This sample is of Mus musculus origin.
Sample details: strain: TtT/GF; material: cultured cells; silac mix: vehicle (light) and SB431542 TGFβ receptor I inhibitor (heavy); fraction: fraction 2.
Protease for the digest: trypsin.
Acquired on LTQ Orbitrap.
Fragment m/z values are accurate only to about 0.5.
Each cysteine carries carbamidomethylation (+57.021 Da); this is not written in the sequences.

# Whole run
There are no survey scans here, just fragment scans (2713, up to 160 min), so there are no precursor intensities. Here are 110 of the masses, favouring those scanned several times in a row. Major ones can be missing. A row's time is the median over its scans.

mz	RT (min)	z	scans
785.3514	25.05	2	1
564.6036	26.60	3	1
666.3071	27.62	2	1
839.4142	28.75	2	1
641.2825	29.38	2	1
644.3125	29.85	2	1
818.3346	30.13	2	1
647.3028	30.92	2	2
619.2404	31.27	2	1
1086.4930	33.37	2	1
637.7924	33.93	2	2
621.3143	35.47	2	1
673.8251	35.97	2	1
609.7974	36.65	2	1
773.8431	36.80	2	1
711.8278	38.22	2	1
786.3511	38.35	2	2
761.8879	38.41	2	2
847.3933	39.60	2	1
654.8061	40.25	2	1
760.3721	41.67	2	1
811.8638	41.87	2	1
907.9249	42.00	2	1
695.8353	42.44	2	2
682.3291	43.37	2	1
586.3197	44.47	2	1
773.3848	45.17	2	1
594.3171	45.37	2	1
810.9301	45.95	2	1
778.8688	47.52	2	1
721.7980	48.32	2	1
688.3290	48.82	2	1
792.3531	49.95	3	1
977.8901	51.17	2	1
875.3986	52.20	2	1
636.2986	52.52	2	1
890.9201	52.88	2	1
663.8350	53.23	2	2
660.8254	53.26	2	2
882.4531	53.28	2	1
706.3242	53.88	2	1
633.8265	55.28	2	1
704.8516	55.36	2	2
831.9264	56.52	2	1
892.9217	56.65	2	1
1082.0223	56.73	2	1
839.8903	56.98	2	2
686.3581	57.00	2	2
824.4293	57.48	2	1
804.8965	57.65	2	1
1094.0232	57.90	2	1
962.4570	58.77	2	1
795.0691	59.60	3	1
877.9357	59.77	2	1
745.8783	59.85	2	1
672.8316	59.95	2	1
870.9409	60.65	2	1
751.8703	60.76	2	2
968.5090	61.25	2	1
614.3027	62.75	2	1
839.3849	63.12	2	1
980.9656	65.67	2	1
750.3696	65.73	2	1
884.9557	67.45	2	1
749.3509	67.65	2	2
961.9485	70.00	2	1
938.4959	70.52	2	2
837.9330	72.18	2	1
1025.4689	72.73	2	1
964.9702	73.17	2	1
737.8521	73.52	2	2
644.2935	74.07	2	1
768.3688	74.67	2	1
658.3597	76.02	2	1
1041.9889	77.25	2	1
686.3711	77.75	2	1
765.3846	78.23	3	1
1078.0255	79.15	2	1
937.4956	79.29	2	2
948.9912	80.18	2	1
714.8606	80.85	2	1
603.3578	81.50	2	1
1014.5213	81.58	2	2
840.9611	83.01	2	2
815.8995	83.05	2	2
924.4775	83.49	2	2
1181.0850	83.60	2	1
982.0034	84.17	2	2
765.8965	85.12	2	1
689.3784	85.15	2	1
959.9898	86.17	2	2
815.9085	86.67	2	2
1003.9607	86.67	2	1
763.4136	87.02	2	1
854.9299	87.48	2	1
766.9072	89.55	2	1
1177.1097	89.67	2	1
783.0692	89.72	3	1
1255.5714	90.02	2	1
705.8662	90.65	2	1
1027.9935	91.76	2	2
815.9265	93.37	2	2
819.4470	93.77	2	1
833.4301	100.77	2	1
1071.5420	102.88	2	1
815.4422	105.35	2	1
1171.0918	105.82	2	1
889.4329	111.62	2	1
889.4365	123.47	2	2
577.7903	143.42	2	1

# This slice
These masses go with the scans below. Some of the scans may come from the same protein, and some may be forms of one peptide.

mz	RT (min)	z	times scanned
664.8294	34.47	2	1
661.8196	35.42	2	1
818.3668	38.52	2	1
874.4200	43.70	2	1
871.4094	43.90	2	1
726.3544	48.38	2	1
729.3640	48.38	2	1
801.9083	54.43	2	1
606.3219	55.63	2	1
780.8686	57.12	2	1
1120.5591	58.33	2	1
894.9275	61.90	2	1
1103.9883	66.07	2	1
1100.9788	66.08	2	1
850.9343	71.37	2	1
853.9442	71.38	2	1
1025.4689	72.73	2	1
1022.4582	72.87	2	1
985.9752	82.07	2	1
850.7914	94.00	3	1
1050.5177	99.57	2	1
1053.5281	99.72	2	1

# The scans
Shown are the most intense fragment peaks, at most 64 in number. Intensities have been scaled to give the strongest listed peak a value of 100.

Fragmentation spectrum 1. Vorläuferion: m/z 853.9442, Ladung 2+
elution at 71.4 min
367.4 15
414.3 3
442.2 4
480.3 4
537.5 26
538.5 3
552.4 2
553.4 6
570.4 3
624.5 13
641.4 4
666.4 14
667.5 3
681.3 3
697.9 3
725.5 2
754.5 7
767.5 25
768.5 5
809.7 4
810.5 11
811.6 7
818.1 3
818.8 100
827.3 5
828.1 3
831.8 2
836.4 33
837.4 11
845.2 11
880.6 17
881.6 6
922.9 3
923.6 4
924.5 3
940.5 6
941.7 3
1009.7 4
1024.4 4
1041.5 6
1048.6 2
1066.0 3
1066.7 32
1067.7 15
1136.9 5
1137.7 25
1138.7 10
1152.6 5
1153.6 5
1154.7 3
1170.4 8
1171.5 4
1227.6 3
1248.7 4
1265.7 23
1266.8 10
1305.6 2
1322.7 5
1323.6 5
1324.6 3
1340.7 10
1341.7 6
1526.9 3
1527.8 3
Peaks accounted for: y2+ (367.4), a4+ (414.3), b4+ (442.2), y3+ (480.3), y4+ (537.5), y4+ iso1 (538.5), b5-H2O+ (552.4), b5-NH3+ (553.4), b5+ (570.4), b6-NH3+ or y11-H2O++ (624.5), b6+ (641.4), y5+ (666.4), y5+ iso1 (667.5), b7-NH3+ (681.3), y6+ (767.5), y6+ iso1 (768.5), b8-NH3+ (810.5), b8-NH3+ iso1 (811.6), b8+ (827.3), b8+ iso1 (828.1), precursor-H2O++ (845.2), y7+ (880.6), y7+ iso1 (881.6), b9-NH3+ (923.6), b9-NH3+ iso1 (924.5), b9+ (940.5), b9+ iso1 (941.7), y8+ (1009.7), b10+ (1041.5), y9-H2O+ (1048.6), y9+ (1066.7), y9+ iso1 (1067.7), y10+ (1137.7), y10+ iso1 (1138.7), b11-H2O+ (1152.6), b11-NH3+ (1153.6), b11-NH3+ iso1 (1154.7), b12+ (1227.6), y11-NH3+ (1248.7), y11+ (1265.7), y11+ iso1 (1266.8), b13-H2O+ (1322.7), b13-NH3+ (1323.6), b13-NH3+ iso1 (1324.6), b13+ (1340.7), b13+ iso1 (1341.7), b14+ (1526.9), b14+ iso1 (1527.8)
Peptide call: VDNIQAGELTEGIWR[+6.0201] - high
Protein: FACT complex subunit SSRP1 (Ssrp1, Q08943)

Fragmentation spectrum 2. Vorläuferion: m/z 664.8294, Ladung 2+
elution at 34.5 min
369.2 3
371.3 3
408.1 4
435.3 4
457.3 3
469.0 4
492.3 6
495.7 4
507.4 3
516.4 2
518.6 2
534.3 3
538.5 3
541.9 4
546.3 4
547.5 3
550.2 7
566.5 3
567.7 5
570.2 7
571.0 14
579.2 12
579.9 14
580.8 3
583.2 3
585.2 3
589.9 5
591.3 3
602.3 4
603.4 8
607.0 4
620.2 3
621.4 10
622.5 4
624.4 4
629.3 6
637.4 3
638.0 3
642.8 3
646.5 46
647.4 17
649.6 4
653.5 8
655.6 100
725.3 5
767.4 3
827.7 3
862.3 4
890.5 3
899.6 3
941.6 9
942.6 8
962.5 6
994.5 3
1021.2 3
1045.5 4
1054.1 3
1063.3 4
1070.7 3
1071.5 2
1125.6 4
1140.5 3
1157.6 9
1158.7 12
Peaks accounted for: b4-H2O+ (369.2), y10-H2O++ (571.0), y10++ (579.9), b6+ (603.4), precursor-H2O++ (655.6), b9+ (962.5), b10-H2O+ (1045.5), y10+ (1158.7)
Peptide call: GLSEDTTEETLK[+6.0201] - high
Protein: Nucleolin (Ncl, P09405)

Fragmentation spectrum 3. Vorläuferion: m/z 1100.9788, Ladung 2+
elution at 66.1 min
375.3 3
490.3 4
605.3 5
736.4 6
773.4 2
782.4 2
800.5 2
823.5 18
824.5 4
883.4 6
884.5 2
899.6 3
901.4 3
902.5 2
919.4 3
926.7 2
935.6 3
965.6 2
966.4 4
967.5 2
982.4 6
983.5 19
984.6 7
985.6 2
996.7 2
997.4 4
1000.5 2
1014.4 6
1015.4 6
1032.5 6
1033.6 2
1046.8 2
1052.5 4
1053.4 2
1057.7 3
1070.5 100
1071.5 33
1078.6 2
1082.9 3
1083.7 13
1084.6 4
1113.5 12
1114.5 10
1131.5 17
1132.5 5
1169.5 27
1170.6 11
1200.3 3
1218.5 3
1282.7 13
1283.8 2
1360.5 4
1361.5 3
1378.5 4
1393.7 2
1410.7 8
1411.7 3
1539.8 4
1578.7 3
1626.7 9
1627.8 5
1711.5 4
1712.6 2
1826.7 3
Peaks accounted for: y3+ (375.3), y4+ (490.3), y5+ (605.3), y6+ (736.4), b7-H2O+ (773.4), y7+ (823.5), y7+ iso1 (824.5), b8-H2O+ (901.4), b8+ (919.4), y16++ (935.6), y8-NH3+ (966.4), y8-NH3+ iso1 (967.5), y8+ (983.5), y8+ iso1 (984.6), b9-H2O+ (1014.4), b9+ (1032.5), b9+ iso1 (1033.6), y9-H2O+ (1052.5), y9+ (1070.5), y9+ iso1 (1071.5), b10-H2O+ (1113.5), b10-H2O+ iso1 (1114.5), b10+ (1131.5), b10+ iso1 (1132.5), y10+ (1169.5), y10+ iso1 (1170.6), y11+ (1282.7), y11+ iso1 (1283.8), b12+ (1378.5), y12-NH3+ (1393.7), y12+ (1410.7), y12+ iso1 (1411.7), y13+ (1539.8), b14-H2O+ (1578.7), y14+ (1626.7), y14+ iso1 (1627.8), b16+ (1826.7)
Peptide call: MTVNESEQLVSCSMDDTVR - high
Protein: WD repeat-containing protein 1 (Wdr1, O88342)

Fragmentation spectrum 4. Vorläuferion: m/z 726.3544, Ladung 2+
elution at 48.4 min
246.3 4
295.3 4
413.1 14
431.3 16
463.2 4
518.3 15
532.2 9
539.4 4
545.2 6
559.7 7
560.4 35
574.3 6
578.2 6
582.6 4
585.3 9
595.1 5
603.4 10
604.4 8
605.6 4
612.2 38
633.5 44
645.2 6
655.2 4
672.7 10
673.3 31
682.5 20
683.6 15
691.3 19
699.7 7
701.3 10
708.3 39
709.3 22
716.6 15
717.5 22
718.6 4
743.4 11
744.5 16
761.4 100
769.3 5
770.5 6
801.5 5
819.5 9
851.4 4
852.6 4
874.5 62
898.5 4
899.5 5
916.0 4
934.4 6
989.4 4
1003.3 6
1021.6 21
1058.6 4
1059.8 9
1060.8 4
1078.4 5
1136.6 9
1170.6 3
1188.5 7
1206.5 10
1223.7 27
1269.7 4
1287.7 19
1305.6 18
Peaks accounted for: y2+ (246.3), y4+ (431.3), y5+ (518.3), b5+ (578.2), y11-H2O++ (603.4), y11++ (612.2), y6+ (633.5), b6-H2O+ (673.3), b6+ (691.3), precursor-H2O++ (717.5), y7-H2O+ (743.4), y7-NH3+ (744.5), y7+ (761.4), b7-H2O+ (801.5), b7+ (819.5), y8+ (874.5), b8+ (934.4), y9+ (1021.6), b10+ (1078.4), y10+ (1136.6), b11-H2O+ (1188.5), b11+ (1206.5), y11+ (1223.7), b12-H2O+ (1287.7), b12+ (1305.6)
Peptide call: EVSDFIQDSGQVK - high
Protein: Sperm-associated antigen 7 (Spag7, Q7TNE3)

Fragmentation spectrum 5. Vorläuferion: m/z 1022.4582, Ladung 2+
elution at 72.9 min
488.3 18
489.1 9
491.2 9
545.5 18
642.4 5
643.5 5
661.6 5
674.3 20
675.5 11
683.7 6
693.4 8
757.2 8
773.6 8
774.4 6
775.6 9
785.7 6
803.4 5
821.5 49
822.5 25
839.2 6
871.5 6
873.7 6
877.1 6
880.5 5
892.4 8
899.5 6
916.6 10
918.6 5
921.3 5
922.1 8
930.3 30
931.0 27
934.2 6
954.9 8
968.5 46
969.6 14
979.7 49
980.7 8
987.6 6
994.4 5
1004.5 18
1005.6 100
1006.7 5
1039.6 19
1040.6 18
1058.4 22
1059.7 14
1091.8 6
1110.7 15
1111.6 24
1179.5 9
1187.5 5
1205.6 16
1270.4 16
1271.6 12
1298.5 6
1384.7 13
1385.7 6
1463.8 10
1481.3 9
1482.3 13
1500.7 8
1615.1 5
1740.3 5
Peaks accounted for: y4+ (488.3), y5+ or b6+ (545.5), b7-H2O+ (642.4), y6+ (674.3), b8-NH3+ (757.2), y7-H2O+ (803.4), y7+ (821.5), y7+ iso1 (822.5), y17++ (930.3), b9+ (934.2), y8+ (968.5), y8+ iso1 (969.6), b10-H2O+ (987.6), b10+ (1005.6), b10+ iso1 (1006.7), y9+ (1039.6), b11-H2O+ (1058.4), y10+ (1110.7), b12-H2O+ (1205.6), y11+ (1270.4), y11+ iso1 (1271.6), y12+ (1384.7), y12+ iso1 (1385.7)
Peptide call: LATGSDDNCAAFFEGPPFK - high
Protein: WD repeat-containing protein 1 (Wdr1, O88342)

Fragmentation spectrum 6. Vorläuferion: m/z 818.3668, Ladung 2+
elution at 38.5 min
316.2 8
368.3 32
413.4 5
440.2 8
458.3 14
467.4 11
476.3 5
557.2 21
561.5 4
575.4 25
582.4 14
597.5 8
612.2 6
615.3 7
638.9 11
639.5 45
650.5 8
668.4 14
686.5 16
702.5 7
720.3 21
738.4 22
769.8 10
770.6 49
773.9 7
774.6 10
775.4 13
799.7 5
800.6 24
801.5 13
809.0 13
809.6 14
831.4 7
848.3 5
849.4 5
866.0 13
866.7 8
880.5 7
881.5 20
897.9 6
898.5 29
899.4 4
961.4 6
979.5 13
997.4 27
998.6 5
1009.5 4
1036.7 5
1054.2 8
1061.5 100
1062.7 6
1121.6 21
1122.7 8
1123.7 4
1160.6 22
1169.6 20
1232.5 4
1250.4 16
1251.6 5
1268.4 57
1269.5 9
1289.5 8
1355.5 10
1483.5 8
Peaks accounted for: y3+ (368.3), b5-H2O+ (458.3), y4+ (467.4), b5+ (476.3), b6-H2O+ (557.2), b6+ (575.4), y5+ (582.4), y6+ (639.5), b7-H2O+ (720.3), b7+ (738.4), y7+ (770.6), precursor-H2O++ (809.6), y8-H2O+ (880.5), y8-NH3+ (881.5), y8+ (898.5), y8+ iso1 (899.4), b9-H2O+ (979.5), b9+ (997.4), y9+ (1061.5), y9+ iso1 (1062.7), y10+ (1160.6), b11+ (1169.6), b12+ (1268.4), b12+ iso1 (1269.5), b13+ (1355.5), b14+ (1483.5)
Peptide call: SGDSEVYQMGDVSQK[+6.0201] - high
Protein: Single-stranded DNA-binding protein, mitochondrial (Ssbp1, Q9CYR0)

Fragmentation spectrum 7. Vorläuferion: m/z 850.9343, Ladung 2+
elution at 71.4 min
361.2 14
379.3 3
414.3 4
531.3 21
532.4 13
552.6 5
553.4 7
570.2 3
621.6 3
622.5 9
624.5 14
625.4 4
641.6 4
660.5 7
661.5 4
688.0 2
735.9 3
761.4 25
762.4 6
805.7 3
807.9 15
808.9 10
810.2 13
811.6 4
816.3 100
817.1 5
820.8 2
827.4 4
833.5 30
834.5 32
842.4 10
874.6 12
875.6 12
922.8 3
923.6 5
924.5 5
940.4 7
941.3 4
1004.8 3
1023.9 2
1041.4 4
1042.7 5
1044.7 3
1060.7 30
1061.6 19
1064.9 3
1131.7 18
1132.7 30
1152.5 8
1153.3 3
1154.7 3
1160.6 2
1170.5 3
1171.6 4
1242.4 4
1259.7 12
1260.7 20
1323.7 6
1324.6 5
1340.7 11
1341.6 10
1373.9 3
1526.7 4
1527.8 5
Compared with scan 1, this peptide measures about 6.02 Da lighter. Recurring here: that scan's b8+, b9+ and b13+. Shifted by that mass: scan 1's y2+ to 361.2, y4+ to 531.3, y5+ to 660.5, y6+ to 761.4, y7+ to 874.6.
Peaks accounted for: y2+ (361.2), a4+ (414.3), y4+ (531.3), b5-NH3+ (553.4), b6-NH3+ (624.5), b6-NH3+ iso1 (625.4), y5+ (660.5), y5+ iso1 (661.5), y6+ (761.4), y6+ iso1 (762.4), b8+ (827.4), y7+ (874.6), b9-NH3+ (923.6), b9+ (940.4), b9+ iso1 (941.3), y9-H2O+ (1042.7), y9+ (1060.7), y9+ iso1 (1061.6), y10+ (1131.7), b11-H2O+ (1152.5), b11-H2O+ iso1 (1153.3), b11+ (1170.5), y11+ (1259.7), b13-NH3+ (1323.7), b13-NH3+ iso1 (1324.6), b13+ (1340.7), b13+ iso1 (1341.6)
Peptide call: VDNIQAGELTEGIWR - high
Protein: FACT complex subunit SSRP1 (Ssrp1, Q08943)

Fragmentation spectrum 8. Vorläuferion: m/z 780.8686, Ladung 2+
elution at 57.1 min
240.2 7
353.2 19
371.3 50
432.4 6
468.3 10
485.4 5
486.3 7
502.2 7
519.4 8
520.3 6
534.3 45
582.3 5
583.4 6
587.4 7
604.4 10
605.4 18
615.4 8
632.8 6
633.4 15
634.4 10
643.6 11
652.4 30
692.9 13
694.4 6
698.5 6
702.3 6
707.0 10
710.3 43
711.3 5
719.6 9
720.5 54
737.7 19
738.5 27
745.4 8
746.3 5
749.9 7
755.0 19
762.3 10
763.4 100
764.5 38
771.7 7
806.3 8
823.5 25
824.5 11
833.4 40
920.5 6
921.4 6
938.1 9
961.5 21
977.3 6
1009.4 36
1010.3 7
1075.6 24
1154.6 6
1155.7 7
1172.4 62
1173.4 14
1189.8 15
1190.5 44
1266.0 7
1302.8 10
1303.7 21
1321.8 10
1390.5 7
Peaks accounted for: b3-H2O+ (353.2), y3+ or b3+ (371.3), b4-H2O+ (468.3), b4+ (486.3), y4+ (534.3), b5-H2O+ (582.3), b5-NH3+ (583.4), y5-H2O+ (587.4), y5+ (605.4), y11-H2O++ (643.6), y11++ (652.4), y6-H2O+ (702.3), y6+ (720.5), b7-H2O+ (823.5), b7-H2O+ iso1 (824.5), y7+ (833.4), y8+ (961.5), y9+ (1075.6), y10+ (1190.5), y11+ (1303.7), b12-H2O+ (1390.5)
Peptide call: EQLDNQLDAYMSK[+6.0201] - high
Protein: Chromatin target of PRMT1 protein (Chtop, Q9CY57)

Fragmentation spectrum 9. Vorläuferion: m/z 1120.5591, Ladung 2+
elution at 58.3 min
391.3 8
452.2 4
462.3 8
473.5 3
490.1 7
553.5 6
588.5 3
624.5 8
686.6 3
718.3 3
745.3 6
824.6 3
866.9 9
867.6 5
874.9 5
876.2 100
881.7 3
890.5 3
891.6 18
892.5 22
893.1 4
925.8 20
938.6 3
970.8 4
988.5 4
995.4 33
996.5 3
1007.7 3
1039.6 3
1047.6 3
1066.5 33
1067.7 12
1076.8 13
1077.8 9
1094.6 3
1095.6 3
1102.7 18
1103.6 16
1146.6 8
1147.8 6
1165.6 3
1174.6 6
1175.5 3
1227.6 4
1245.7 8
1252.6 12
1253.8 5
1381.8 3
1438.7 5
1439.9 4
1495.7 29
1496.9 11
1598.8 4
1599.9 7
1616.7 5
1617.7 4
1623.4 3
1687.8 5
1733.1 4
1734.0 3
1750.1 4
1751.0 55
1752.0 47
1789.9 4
Peaks accounted for: b3+ (391.3), y4+ (452.2), a4+ (462.3), b4+ (490.1), y5+ (553.5), y6+ (624.5), b7+ (745.3), y8+ (824.6), y20-H2O++ (866.9), y20++ (876.2), y9+ (881.7), y21++ (925.8), y10+ (938.6), b10+ (988.5), y11+ (995.4), y11+ iso1 (996.5), a11+ (1047.6), y12+ (1066.5), a12+ (1146.6), y13+ (1165.6), b12+ (1174.6), b12+ iso1 (1175.5), b13-H2O+ (1227.6), b13+ (1245.7), y14+ (1252.6), y15+ (1381.8), y16+ (1438.7), y16+ iso1 (1439.9), y17+ (1495.7), y17+ iso1 (1496.9), b18-H2O+ (1598.8), b18+ (1616.7), b18+ iso1 (1617.7), b19+ (1687.8), y20+ (1751.0), y20+ iso1 (1752.0)
Peptide call: FQDVPSAGGESVAGGGTVATALDK[+6.0201] - high
Protein: Calpastatin (Cast, P51125)

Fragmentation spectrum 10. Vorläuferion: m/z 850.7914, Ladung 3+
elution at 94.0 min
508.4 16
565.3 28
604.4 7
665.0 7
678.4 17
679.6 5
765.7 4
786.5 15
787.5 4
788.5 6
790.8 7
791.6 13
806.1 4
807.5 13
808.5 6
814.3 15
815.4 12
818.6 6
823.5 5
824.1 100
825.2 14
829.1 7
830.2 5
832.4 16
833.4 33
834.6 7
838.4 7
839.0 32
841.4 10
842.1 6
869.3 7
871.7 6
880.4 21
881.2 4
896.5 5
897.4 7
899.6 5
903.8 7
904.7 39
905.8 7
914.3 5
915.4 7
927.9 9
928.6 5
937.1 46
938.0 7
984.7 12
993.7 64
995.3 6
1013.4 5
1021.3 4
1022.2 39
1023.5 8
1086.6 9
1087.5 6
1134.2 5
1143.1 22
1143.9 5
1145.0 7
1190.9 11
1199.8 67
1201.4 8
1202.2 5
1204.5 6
Peaks accounted for: y4+ (508.4), y5+ (565.3), y6+ (678.4), y6+ iso1 (679.6), a8+ (786.5), y7+ (791.6), b8+ (814.3), y16++ (818.6), b17++ (824.1), y17++ (869.3), b18++ (880.4), b9-H2O+ (897.4), y8+ (904.7), y8+ iso1 (905.8), b9+ (915.4), b19-H2O++ (927.9), b19++ (937.1), b20-H2O++ (984.7), b20++ (993.7), b21++ (1022.2), b22++ (1086.6), b23++ (1143.1), y23++ or b24-H2O++ (1190.9), b24++ (1199.8)
Peptide call: VATAQDDITGDGTTSNVLIIGELLK[+6.0201] - fairly high
Protein: T-complex protein 1 subunit zeta (Cct6a, P80317)

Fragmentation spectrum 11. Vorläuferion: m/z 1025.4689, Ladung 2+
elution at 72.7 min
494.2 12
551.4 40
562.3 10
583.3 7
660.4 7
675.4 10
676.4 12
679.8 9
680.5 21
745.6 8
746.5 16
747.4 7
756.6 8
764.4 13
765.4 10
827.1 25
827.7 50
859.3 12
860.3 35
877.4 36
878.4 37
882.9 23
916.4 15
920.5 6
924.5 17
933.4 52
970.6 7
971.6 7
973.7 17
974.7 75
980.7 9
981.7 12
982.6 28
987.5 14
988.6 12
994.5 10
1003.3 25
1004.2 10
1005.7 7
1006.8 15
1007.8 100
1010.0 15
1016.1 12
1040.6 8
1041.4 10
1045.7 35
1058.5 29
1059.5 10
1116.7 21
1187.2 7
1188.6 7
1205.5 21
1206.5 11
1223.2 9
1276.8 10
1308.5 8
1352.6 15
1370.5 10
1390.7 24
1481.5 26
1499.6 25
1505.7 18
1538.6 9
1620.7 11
Compared with scan 5, the neutral mass is about 6.02 Da heavier. Recurring here: that scan's b10+. Shifted by that mass: scan 5's y4+ to 494.2, y6+ to 680.5, y7+ to 827.7, y8+ to 974.7, y9+ to 1045.7.
Peaks accounted for: y4+ (494.2), y5+ (551.4), b7+ (660.4), y6+ (680.5), a8+ (746.5), b8-H2O+ (756.6), y7+ (827.7), y16++ (882.9), b9-H2O+ (916.4), y17++ (933.4), y8+ (974.7), b10-H2O+ (987.5), b10+ (1005.7), y9+ (1045.7), b11-H2O+ (1058.5), b11-H2O+ iso1 (1059.5), y10+ (1116.7), b12-H2O+ (1205.5), y11+ (1276.8), b13-H2O+ (1352.6), b13+ (1370.5), y12+ (1390.7), b14+ (1499.6), y13+ (1505.7), b15-H2O+ (1538.6), y14+ (1620.7)
Peptide call: LATGSDDNCAAFFEGPPFK[+6.0201] - high
Protein: WD repeat-containing protein 1 (Wdr1, O88342)

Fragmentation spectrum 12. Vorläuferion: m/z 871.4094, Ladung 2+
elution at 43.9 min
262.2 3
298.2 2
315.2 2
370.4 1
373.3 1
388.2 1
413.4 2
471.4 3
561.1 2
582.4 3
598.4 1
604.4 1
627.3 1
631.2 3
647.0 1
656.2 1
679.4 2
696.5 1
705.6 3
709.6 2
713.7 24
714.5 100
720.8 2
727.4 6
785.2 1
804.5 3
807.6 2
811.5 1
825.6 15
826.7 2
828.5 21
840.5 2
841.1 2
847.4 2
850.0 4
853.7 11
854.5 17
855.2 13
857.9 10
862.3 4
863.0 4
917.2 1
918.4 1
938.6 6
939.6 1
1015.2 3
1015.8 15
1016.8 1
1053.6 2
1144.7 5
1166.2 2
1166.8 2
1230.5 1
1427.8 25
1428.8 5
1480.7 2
Peaks accounted for: y2+ (262.2), b2-NH3+ (298.2), b2+ (315.2), y14-H2O++ (705.6), y14++ (714.5), b6+ (727.4), y11+ (1144.7), y14+ (1427.8), y14+ iso1 (1428.8), b14+ (1480.7)
Peptide call: WQPGEEPAGSVVQDSR - fairly high
Protein: Ubiquitin carboxyl-terminal hydrolase isozyme L5 (Uchl5, Q9WUP7)

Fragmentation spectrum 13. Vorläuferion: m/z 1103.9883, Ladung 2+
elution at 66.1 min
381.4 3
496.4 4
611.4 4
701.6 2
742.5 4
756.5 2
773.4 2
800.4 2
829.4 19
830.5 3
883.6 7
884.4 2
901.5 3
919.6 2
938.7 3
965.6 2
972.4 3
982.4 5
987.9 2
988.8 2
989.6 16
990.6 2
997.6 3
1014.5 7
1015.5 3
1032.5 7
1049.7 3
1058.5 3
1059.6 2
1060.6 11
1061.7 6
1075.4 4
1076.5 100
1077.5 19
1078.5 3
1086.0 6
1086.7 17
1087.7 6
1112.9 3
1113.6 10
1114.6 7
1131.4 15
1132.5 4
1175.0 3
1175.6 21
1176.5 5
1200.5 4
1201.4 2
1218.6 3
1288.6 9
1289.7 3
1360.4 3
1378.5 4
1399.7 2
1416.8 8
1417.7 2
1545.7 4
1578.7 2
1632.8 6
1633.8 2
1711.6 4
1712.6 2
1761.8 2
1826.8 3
Compared with scan 3, this peptide measures about 6.02 Da heavier. The peaks in common include that scan's b9+, b10+, b12+ and b16+. Shifted by that mass: scan 3's y3+ to 381.4, y4+ to 496.4, y5+ to 611.4, y6+ to 742.5, y7+ to 829.4.
Peaks accounted for: y3+ (381.4), y4+ (496.4), y5+ (611.4), y6+ (742.5), b7-H2O+ (773.4), y7+ (829.4), y7+ iso1 (830.5), b8-H2O+ (901.5), y16++ (938.7), y8-NH3+ (972.4), y17++ (987.9), y8+ (989.6), y8+ iso1 (990.6), b9-H2O+ (1014.5), b9+ (1032.5), y9-H2O+ (1058.5), y9+ (1076.5), y9+ iso1 (1077.5), b10-H2O+ (1113.6), b10+ (1131.4), b10+ iso1 (1132.5), y10+ (1175.6), y10+ iso1 (1176.5), b11+ (1218.6), y11+ (1288.6), y11+ iso1 (1289.7), b12+ (1378.5), y12-NH3+ (1399.7), y12+ (1416.8), y12+ iso1 (1417.7), y13+ (1545.7), b14-H2O+ (1578.7), y14+ (1632.8), y14+ iso1 (1633.8), b15+ (1711.6), b15+ iso1 (1712.6), y15+ (1761.8), b16+ (1826.8)
Peptide call: MTVNESEQLVSCSMDDTVR[+6.0201] - high
Protein: WD repeat-containing protein 1 (Wdr1, O88342)

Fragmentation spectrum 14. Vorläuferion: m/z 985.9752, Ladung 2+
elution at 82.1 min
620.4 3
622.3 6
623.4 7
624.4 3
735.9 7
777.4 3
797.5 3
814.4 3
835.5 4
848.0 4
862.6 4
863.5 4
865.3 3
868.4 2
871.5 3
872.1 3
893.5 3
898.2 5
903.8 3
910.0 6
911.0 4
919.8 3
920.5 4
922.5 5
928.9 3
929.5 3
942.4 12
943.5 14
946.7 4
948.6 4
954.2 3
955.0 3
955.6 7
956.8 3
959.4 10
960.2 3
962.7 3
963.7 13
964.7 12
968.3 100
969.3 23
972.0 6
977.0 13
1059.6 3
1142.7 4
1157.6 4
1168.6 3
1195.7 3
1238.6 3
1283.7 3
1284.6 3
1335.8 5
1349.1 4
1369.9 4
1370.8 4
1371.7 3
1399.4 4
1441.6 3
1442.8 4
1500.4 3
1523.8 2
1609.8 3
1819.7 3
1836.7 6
Peaks accounted for: none
Peptide call: unassigned

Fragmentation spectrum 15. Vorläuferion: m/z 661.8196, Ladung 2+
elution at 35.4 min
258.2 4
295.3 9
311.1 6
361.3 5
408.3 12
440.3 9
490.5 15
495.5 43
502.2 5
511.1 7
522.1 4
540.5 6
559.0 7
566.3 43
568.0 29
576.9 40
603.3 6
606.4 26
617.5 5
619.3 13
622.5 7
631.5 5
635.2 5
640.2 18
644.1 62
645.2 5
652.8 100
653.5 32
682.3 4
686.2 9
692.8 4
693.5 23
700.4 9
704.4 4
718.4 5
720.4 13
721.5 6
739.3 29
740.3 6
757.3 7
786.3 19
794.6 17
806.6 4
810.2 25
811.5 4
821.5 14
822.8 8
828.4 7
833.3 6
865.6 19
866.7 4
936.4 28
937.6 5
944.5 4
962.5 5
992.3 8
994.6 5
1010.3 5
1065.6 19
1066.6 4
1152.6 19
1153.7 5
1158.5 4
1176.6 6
Compared with scan 2, this peptide measures about 6.02 Da lighter. Recurring here: scan 2's b6+ and b9+. Shifted by that mass, divided by the ion's charge: that scan's y10+ to 1152.6, y10++ to 576.9.
Peaks accounted for: b3+ (258.2), y3+ (361.3), y4+ (490.5), b5+ (502.2), y10-H2O++ (568.0), y10++ (576.9), b6+ (603.3), y5+ (619.3), precursor-H2O++ (652.8), b7+ (704.4), y6+ (720.4), y6+ iso1 (721.5), y7+ (821.5), b8+ (833.3), y8+ (936.4), y8+ iso1 (937.6), b9-H2O+ (944.5), b9+ (962.5), y9+ (1065.6), y9+ iso1 (1066.6), y10+ (1152.6), y10+ iso1 (1153.7), b11-H2O+ (1158.5), b11+ (1176.6)
Peptide call: GLSEDTTEETLK - high
Protein: Nucleolin (Ncl, P09405)

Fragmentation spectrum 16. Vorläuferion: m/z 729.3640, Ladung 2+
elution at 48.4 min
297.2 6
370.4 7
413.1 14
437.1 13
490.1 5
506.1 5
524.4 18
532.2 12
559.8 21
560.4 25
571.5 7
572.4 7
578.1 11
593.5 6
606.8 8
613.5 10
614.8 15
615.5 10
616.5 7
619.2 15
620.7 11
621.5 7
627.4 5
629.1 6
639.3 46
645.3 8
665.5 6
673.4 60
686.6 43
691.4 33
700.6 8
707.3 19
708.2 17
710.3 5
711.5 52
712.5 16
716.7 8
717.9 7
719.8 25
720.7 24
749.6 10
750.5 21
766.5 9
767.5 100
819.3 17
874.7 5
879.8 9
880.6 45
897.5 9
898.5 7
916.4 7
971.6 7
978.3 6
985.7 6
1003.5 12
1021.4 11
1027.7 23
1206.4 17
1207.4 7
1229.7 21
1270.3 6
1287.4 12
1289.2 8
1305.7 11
Compared with scan 4, the neutral mass is about 6.02 Da heavier. Shared peaks include that scan's b5+, b6+, b7+, b11+ and b12+. Moved by the same mass: scan 4's y4+ to 437.1, y5+ to 524.4, y6+ to 639.3, y7+ to 767.5, y8+ to 880.6.
Peaks accounted for: b4-H2O+ (413.1), y4+ (437.1), y5+ (524.4), b5-H2O+ (560.4), b5+ (578.1), y11++ (615.5), y6+ (639.3), b6-H2O+ (673.4), b6+ (691.4), y7-H2O+ (749.6), y7-NH3+ (750.5), y7+ (767.5), b7+ (819.3), y8+ (880.6), b8-H2O+ (916.4), b9-H2O+ (1003.5), b9+ (1021.4), y9+ (1027.7), b11+ (1206.4), b11+ iso1 (1207.4), y11+ (1229.7), b12+ (1305.7)
Peptide call: EVSDFIQDSGQVK[+6.0201] - high
Protein: Sperm-associated antigen 7 (Spag7, Q7TNE3)

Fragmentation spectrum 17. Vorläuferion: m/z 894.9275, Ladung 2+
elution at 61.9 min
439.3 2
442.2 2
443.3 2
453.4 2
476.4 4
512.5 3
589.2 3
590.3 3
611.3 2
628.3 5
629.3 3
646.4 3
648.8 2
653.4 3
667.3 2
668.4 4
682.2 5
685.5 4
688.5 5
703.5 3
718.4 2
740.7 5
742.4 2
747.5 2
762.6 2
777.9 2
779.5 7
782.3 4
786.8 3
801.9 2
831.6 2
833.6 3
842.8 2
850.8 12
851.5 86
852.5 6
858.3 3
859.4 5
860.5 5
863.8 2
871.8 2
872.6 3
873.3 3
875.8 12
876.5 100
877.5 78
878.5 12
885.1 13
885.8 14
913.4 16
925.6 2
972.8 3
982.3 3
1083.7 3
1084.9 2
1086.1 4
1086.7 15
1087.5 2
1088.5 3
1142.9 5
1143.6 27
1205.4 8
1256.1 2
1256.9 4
Peaks accounted for: y3+ (439.3), b6-H2O+ (628.3), b6+ (646.4), y5+ (682.2), b7+ (703.5), y6+ (779.5), b8-H2O+ (782.3), y7-NH3+ (859.4), y7+ (876.5), precursor-H2O++ (885.8), b9+ (913.4), y9+ (1086.7), y10+ (1143.6)
Peptide call: TDSNDLGPLPPGWEER[+6.0201] - high
Protein: E3 ubiquitin-protein ligase NEDD4 (Nedd4, P46935)

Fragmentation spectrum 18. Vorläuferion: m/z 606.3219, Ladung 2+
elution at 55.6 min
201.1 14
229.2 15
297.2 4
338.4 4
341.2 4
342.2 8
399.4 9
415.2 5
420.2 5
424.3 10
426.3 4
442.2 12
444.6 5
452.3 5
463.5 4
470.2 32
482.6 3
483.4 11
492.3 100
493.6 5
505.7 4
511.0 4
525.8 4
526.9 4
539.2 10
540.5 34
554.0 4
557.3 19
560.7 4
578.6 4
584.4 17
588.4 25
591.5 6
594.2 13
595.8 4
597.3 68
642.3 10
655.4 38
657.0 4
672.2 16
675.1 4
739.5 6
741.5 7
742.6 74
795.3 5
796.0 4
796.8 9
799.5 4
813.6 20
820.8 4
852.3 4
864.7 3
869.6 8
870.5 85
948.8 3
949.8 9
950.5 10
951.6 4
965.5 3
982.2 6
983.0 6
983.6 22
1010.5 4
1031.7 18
Peaks accounted for: a2+ (201.1), b2+ (229.2), b3+ (342.2), b4+ (399.4), y3-NH3+ (426.3), b5-H2O+ (452.3), b5+ (470.2), y9-H2O++ (483.4), y9++ (492.3), y4+ (540.5), b6+ (557.3), precursor-H2O++ (597.3), y5+ (655.4), b7+ (672.2), a8+ (741.5), y6+ (742.6), y7+ (813.6), y8+ (870.5), y9+ (983.6), b10+ (1031.7)
Peptide call: DILGASDPYVR[+6.0201] - high
Protein: E3 ubiquitin-protein ligase NEDD4 (Nedd4, P46935)

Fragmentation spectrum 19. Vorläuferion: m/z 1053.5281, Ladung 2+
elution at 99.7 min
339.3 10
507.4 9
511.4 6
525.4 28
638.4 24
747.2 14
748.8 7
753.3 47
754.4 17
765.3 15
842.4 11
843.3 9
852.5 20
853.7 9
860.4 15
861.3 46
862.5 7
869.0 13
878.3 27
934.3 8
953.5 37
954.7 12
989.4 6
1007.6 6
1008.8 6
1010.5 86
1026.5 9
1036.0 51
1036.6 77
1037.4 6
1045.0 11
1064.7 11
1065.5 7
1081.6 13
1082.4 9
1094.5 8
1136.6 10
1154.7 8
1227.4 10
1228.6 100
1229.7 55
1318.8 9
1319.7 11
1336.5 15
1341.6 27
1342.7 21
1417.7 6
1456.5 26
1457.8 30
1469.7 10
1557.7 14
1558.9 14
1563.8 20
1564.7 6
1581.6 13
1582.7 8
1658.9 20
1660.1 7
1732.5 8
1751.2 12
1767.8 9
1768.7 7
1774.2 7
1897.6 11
Peaks accounted for: y3+ (339.3), y4+ (525.4), y5+ (638.4), b7-H2O+ (747.2), y6+ (753.3), y6+ iso1 (754.4), b7+ (765.3), y7+ (852.5), y7+ iso1 (853.7), b8-H2O+ (860.4), b8-NH3+ (861.3), b8-NH3+ iso1 (862.5), b8+ (878.3), y8+ (953.5), y8+ iso1 (954.7), b9-H2O+ (1007.6), y9+ (1081.6), y9+ iso1 (1082.4), y10+ (1228.6), y10+ iso1 (1229.7), b12-NH3+ (1336.5), y11+ (1341.6), y11+ iso1 (1342.7), y12+ (1456.5), y13+ (1557.7), b14-H2O+ (1563.8), b14+ (1581.6), b14+ iso1 (1582.7), y14+ (1658.9), b15+ (1767.8), b15+ iso1 (1768.7)
Peptide call: YGINTTDIFQTVDLWEGK[+6.0201] - high
Protein: Transgelin-2 (Tagln2, Q9WVA4)

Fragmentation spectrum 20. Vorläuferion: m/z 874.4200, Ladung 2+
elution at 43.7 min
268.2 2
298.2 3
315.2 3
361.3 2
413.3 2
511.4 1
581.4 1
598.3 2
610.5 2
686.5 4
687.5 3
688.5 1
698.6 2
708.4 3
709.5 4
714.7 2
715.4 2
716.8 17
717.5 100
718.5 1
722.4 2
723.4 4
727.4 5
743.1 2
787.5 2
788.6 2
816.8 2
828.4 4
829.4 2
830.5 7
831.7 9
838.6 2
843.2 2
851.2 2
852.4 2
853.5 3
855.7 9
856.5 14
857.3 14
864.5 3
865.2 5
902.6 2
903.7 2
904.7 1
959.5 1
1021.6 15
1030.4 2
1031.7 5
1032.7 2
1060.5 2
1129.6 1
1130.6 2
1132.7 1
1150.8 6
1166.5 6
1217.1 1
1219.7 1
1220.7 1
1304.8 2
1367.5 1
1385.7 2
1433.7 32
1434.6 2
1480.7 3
Relative to scan 12, this peptide measures about 6.02 Da heavier. The peaks in common include that scan's b2+, b6+ and b14+. Shifted by that mass, divided by the ion's charge: scan 12's y2+ to 268.2, y11+ to 1150.8, y14+ to 1433.7, y14++ to 717.5.
Peaks accounted for: y2+ (268.2), b2-NH3+ (298.2), b2+ (315.2), y14-H2O++ (708.4), y6+ (709.5), y14++ (717.5), b6+ (727.4), y8+ (853.5), y10+ (1021.6), y11+ (1150.8), y14+ (1433.7), y14+ iso1 (1434.6), b14+ (1480.7)
Peptide call: WQPGEEPAGSVVQDSR[+6.0201] - high
Protein: Ubiquitin carboxyl-terminal hydrolase isozyme L5 (Uchl5, Q9WUP7)

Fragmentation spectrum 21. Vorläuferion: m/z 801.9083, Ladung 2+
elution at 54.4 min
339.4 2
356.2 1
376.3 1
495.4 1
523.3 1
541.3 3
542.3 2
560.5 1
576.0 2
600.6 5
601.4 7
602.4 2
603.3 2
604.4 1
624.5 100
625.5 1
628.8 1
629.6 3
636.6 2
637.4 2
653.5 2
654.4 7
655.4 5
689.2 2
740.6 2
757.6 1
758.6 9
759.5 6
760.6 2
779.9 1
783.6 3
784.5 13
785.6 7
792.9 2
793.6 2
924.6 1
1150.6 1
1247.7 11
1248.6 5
Peaks accounted for: y4+ (495.4), y10++ (576.0), y5+ (624.5), y5+ iso1 (625.5), y12++ (689.2), y11+ (1247.7), y11+ iso1 (1248.6)
Peptide call: ILEPPEGQDEGVWK[+6.0201] - high
Protein: MOB-like protein phocein (Mob4, Q6PEB6)

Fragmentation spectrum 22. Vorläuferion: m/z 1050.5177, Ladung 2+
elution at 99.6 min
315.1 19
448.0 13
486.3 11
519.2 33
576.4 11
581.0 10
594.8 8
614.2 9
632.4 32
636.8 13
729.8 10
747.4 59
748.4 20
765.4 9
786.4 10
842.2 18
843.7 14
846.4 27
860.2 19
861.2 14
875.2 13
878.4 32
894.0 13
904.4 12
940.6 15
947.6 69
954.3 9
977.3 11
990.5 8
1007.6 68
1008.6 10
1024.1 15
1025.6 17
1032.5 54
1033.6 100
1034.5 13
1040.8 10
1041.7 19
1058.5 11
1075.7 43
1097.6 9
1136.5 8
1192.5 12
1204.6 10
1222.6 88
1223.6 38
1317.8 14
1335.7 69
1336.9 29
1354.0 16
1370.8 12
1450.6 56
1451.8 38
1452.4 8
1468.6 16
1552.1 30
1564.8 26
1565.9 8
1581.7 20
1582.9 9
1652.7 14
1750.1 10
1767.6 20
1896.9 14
Relative to scan 19, the neutral mass is about 6.02 Da lighter. Shared peaks include that scan's b7+, b8+ and b14+. Moved by the same mass: that scan's y4+ to 519.2, y5+ to 632.4, y6+ to 747.4, y7+ to 846.4, y8+ to 947.6.
Peaks accounted for: y3-H2O+ (315.1), b4+ (448.0), y4+ (519.2), y5+ (632.4), y6+ (747.4), b7+ (765.4), y7+ (846.4), y15-H2O++ (875.2), b8+ (878.4), y16++ (940.6), y8+ (947.6), b9-H2O+ (1007.6), b9-H2O+ iso1 (1008.6), b9+ (1025.6), precursor-H2O++ (1041.7), y9-NH3+ (1058.5), y9+ (1075.7), b10-NH3+ (1136.5), y10-H2O+ (1204.6), y10+ (1222.6), y10+ iso1 (1223.6), y11+ (1335.7), y12+ (1450.6), y12+ iso1 (1451.8), b13+ (1468.6), y13+ (1552.1), b14-NH3+ (1564.8), b14-NH3+ iso1 (1565.9), b14+ (1581.7), b14+ iso1 (1582.9), y14+ (1652.7), b16+ (1896.9)
Peptide call: YGINTTDIFQTVDLWEGK - high
Protein: Transgelin-2 (Tagln2, Q9WVA4)

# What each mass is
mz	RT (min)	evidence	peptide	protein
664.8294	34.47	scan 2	GLSEDTTEETLK[+6.0201]	Ncl
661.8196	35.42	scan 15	GLSEDTTEETLK	Ncl
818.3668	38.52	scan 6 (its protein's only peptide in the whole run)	SGDSEVYQMGDVSQK[+6.0201]	Ssbp1 (rests on one peptide)
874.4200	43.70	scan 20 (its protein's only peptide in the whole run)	WQPGEEPAGSVVQDSR[+6.0201]	Uchl5 (rests on one peptide)
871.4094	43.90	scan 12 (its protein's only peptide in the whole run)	WQPGEEPAGSVVQDSR	Uchl5 (rests on one peptide)
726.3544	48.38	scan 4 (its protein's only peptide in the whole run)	EVSDFIQDSGQVK	Spag7 (rests on one peptide)
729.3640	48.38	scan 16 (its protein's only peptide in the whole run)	EVSDFIQDSGQVK[+6.0201]	Spag7 (rests on one peptide)
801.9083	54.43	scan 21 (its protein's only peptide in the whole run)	ILEPPEGQDEGVWK[+6.0201]	Mob4 (rests on one peptide)
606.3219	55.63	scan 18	DILGASDPYVR[+6.0201]	Nedd4
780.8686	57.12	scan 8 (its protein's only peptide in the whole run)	EQLDNQLDAYMSK[+6.0201]	Chtop (rests on one peptide)
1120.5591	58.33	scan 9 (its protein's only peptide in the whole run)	FQDVPSAGGESVAGGGTVATALDK[+6.0201]	Cast (rests on one peptide)
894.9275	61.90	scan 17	TDSNDLGPLPPGWEER[+6.0201]	Nedd4
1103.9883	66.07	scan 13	MTVNESEQLVSCSMDDTVR[+6.0201]	Wdr1
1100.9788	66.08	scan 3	MTVNESEQLVSCSMDDTVR	Wdr1
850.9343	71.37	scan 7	VDNIQAGELTEGIWR	Ssrp1
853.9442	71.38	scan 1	VDNIQAGELTEGIWR[+6.0201]	Ssrp1
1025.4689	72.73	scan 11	LATGSDDNCAAFFEGPPFK[+6.0201]	Wdr1
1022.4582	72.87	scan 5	LATGSDDNCAAFFEGPPFK	Wdr1
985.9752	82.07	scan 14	unlabelled	-
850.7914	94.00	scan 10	VATAQDDITGDGTTSNVLIIGELLK[+6.0201]	Cct6a
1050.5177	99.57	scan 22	YGINTTDIFQTVDLWEGK	Tagln2
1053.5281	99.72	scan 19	YGINTTDIFQTVDLWEGK[+6.0201]	Tagln2

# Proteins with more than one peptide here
- Scans 3, 5, 11 and 13: 2 peptides of WD repeat-containing protein 1 (Wdr1, O88342). These scans cover residues 162-180 and 371-389 of its 606 residues.
- Scans 17 and 18: 2 peptides of E3 ubiquitin-protein ligase NEDD4 (Nedd4, P46935). These scans cover residues 94-104 and 454-469 of its 887 residues.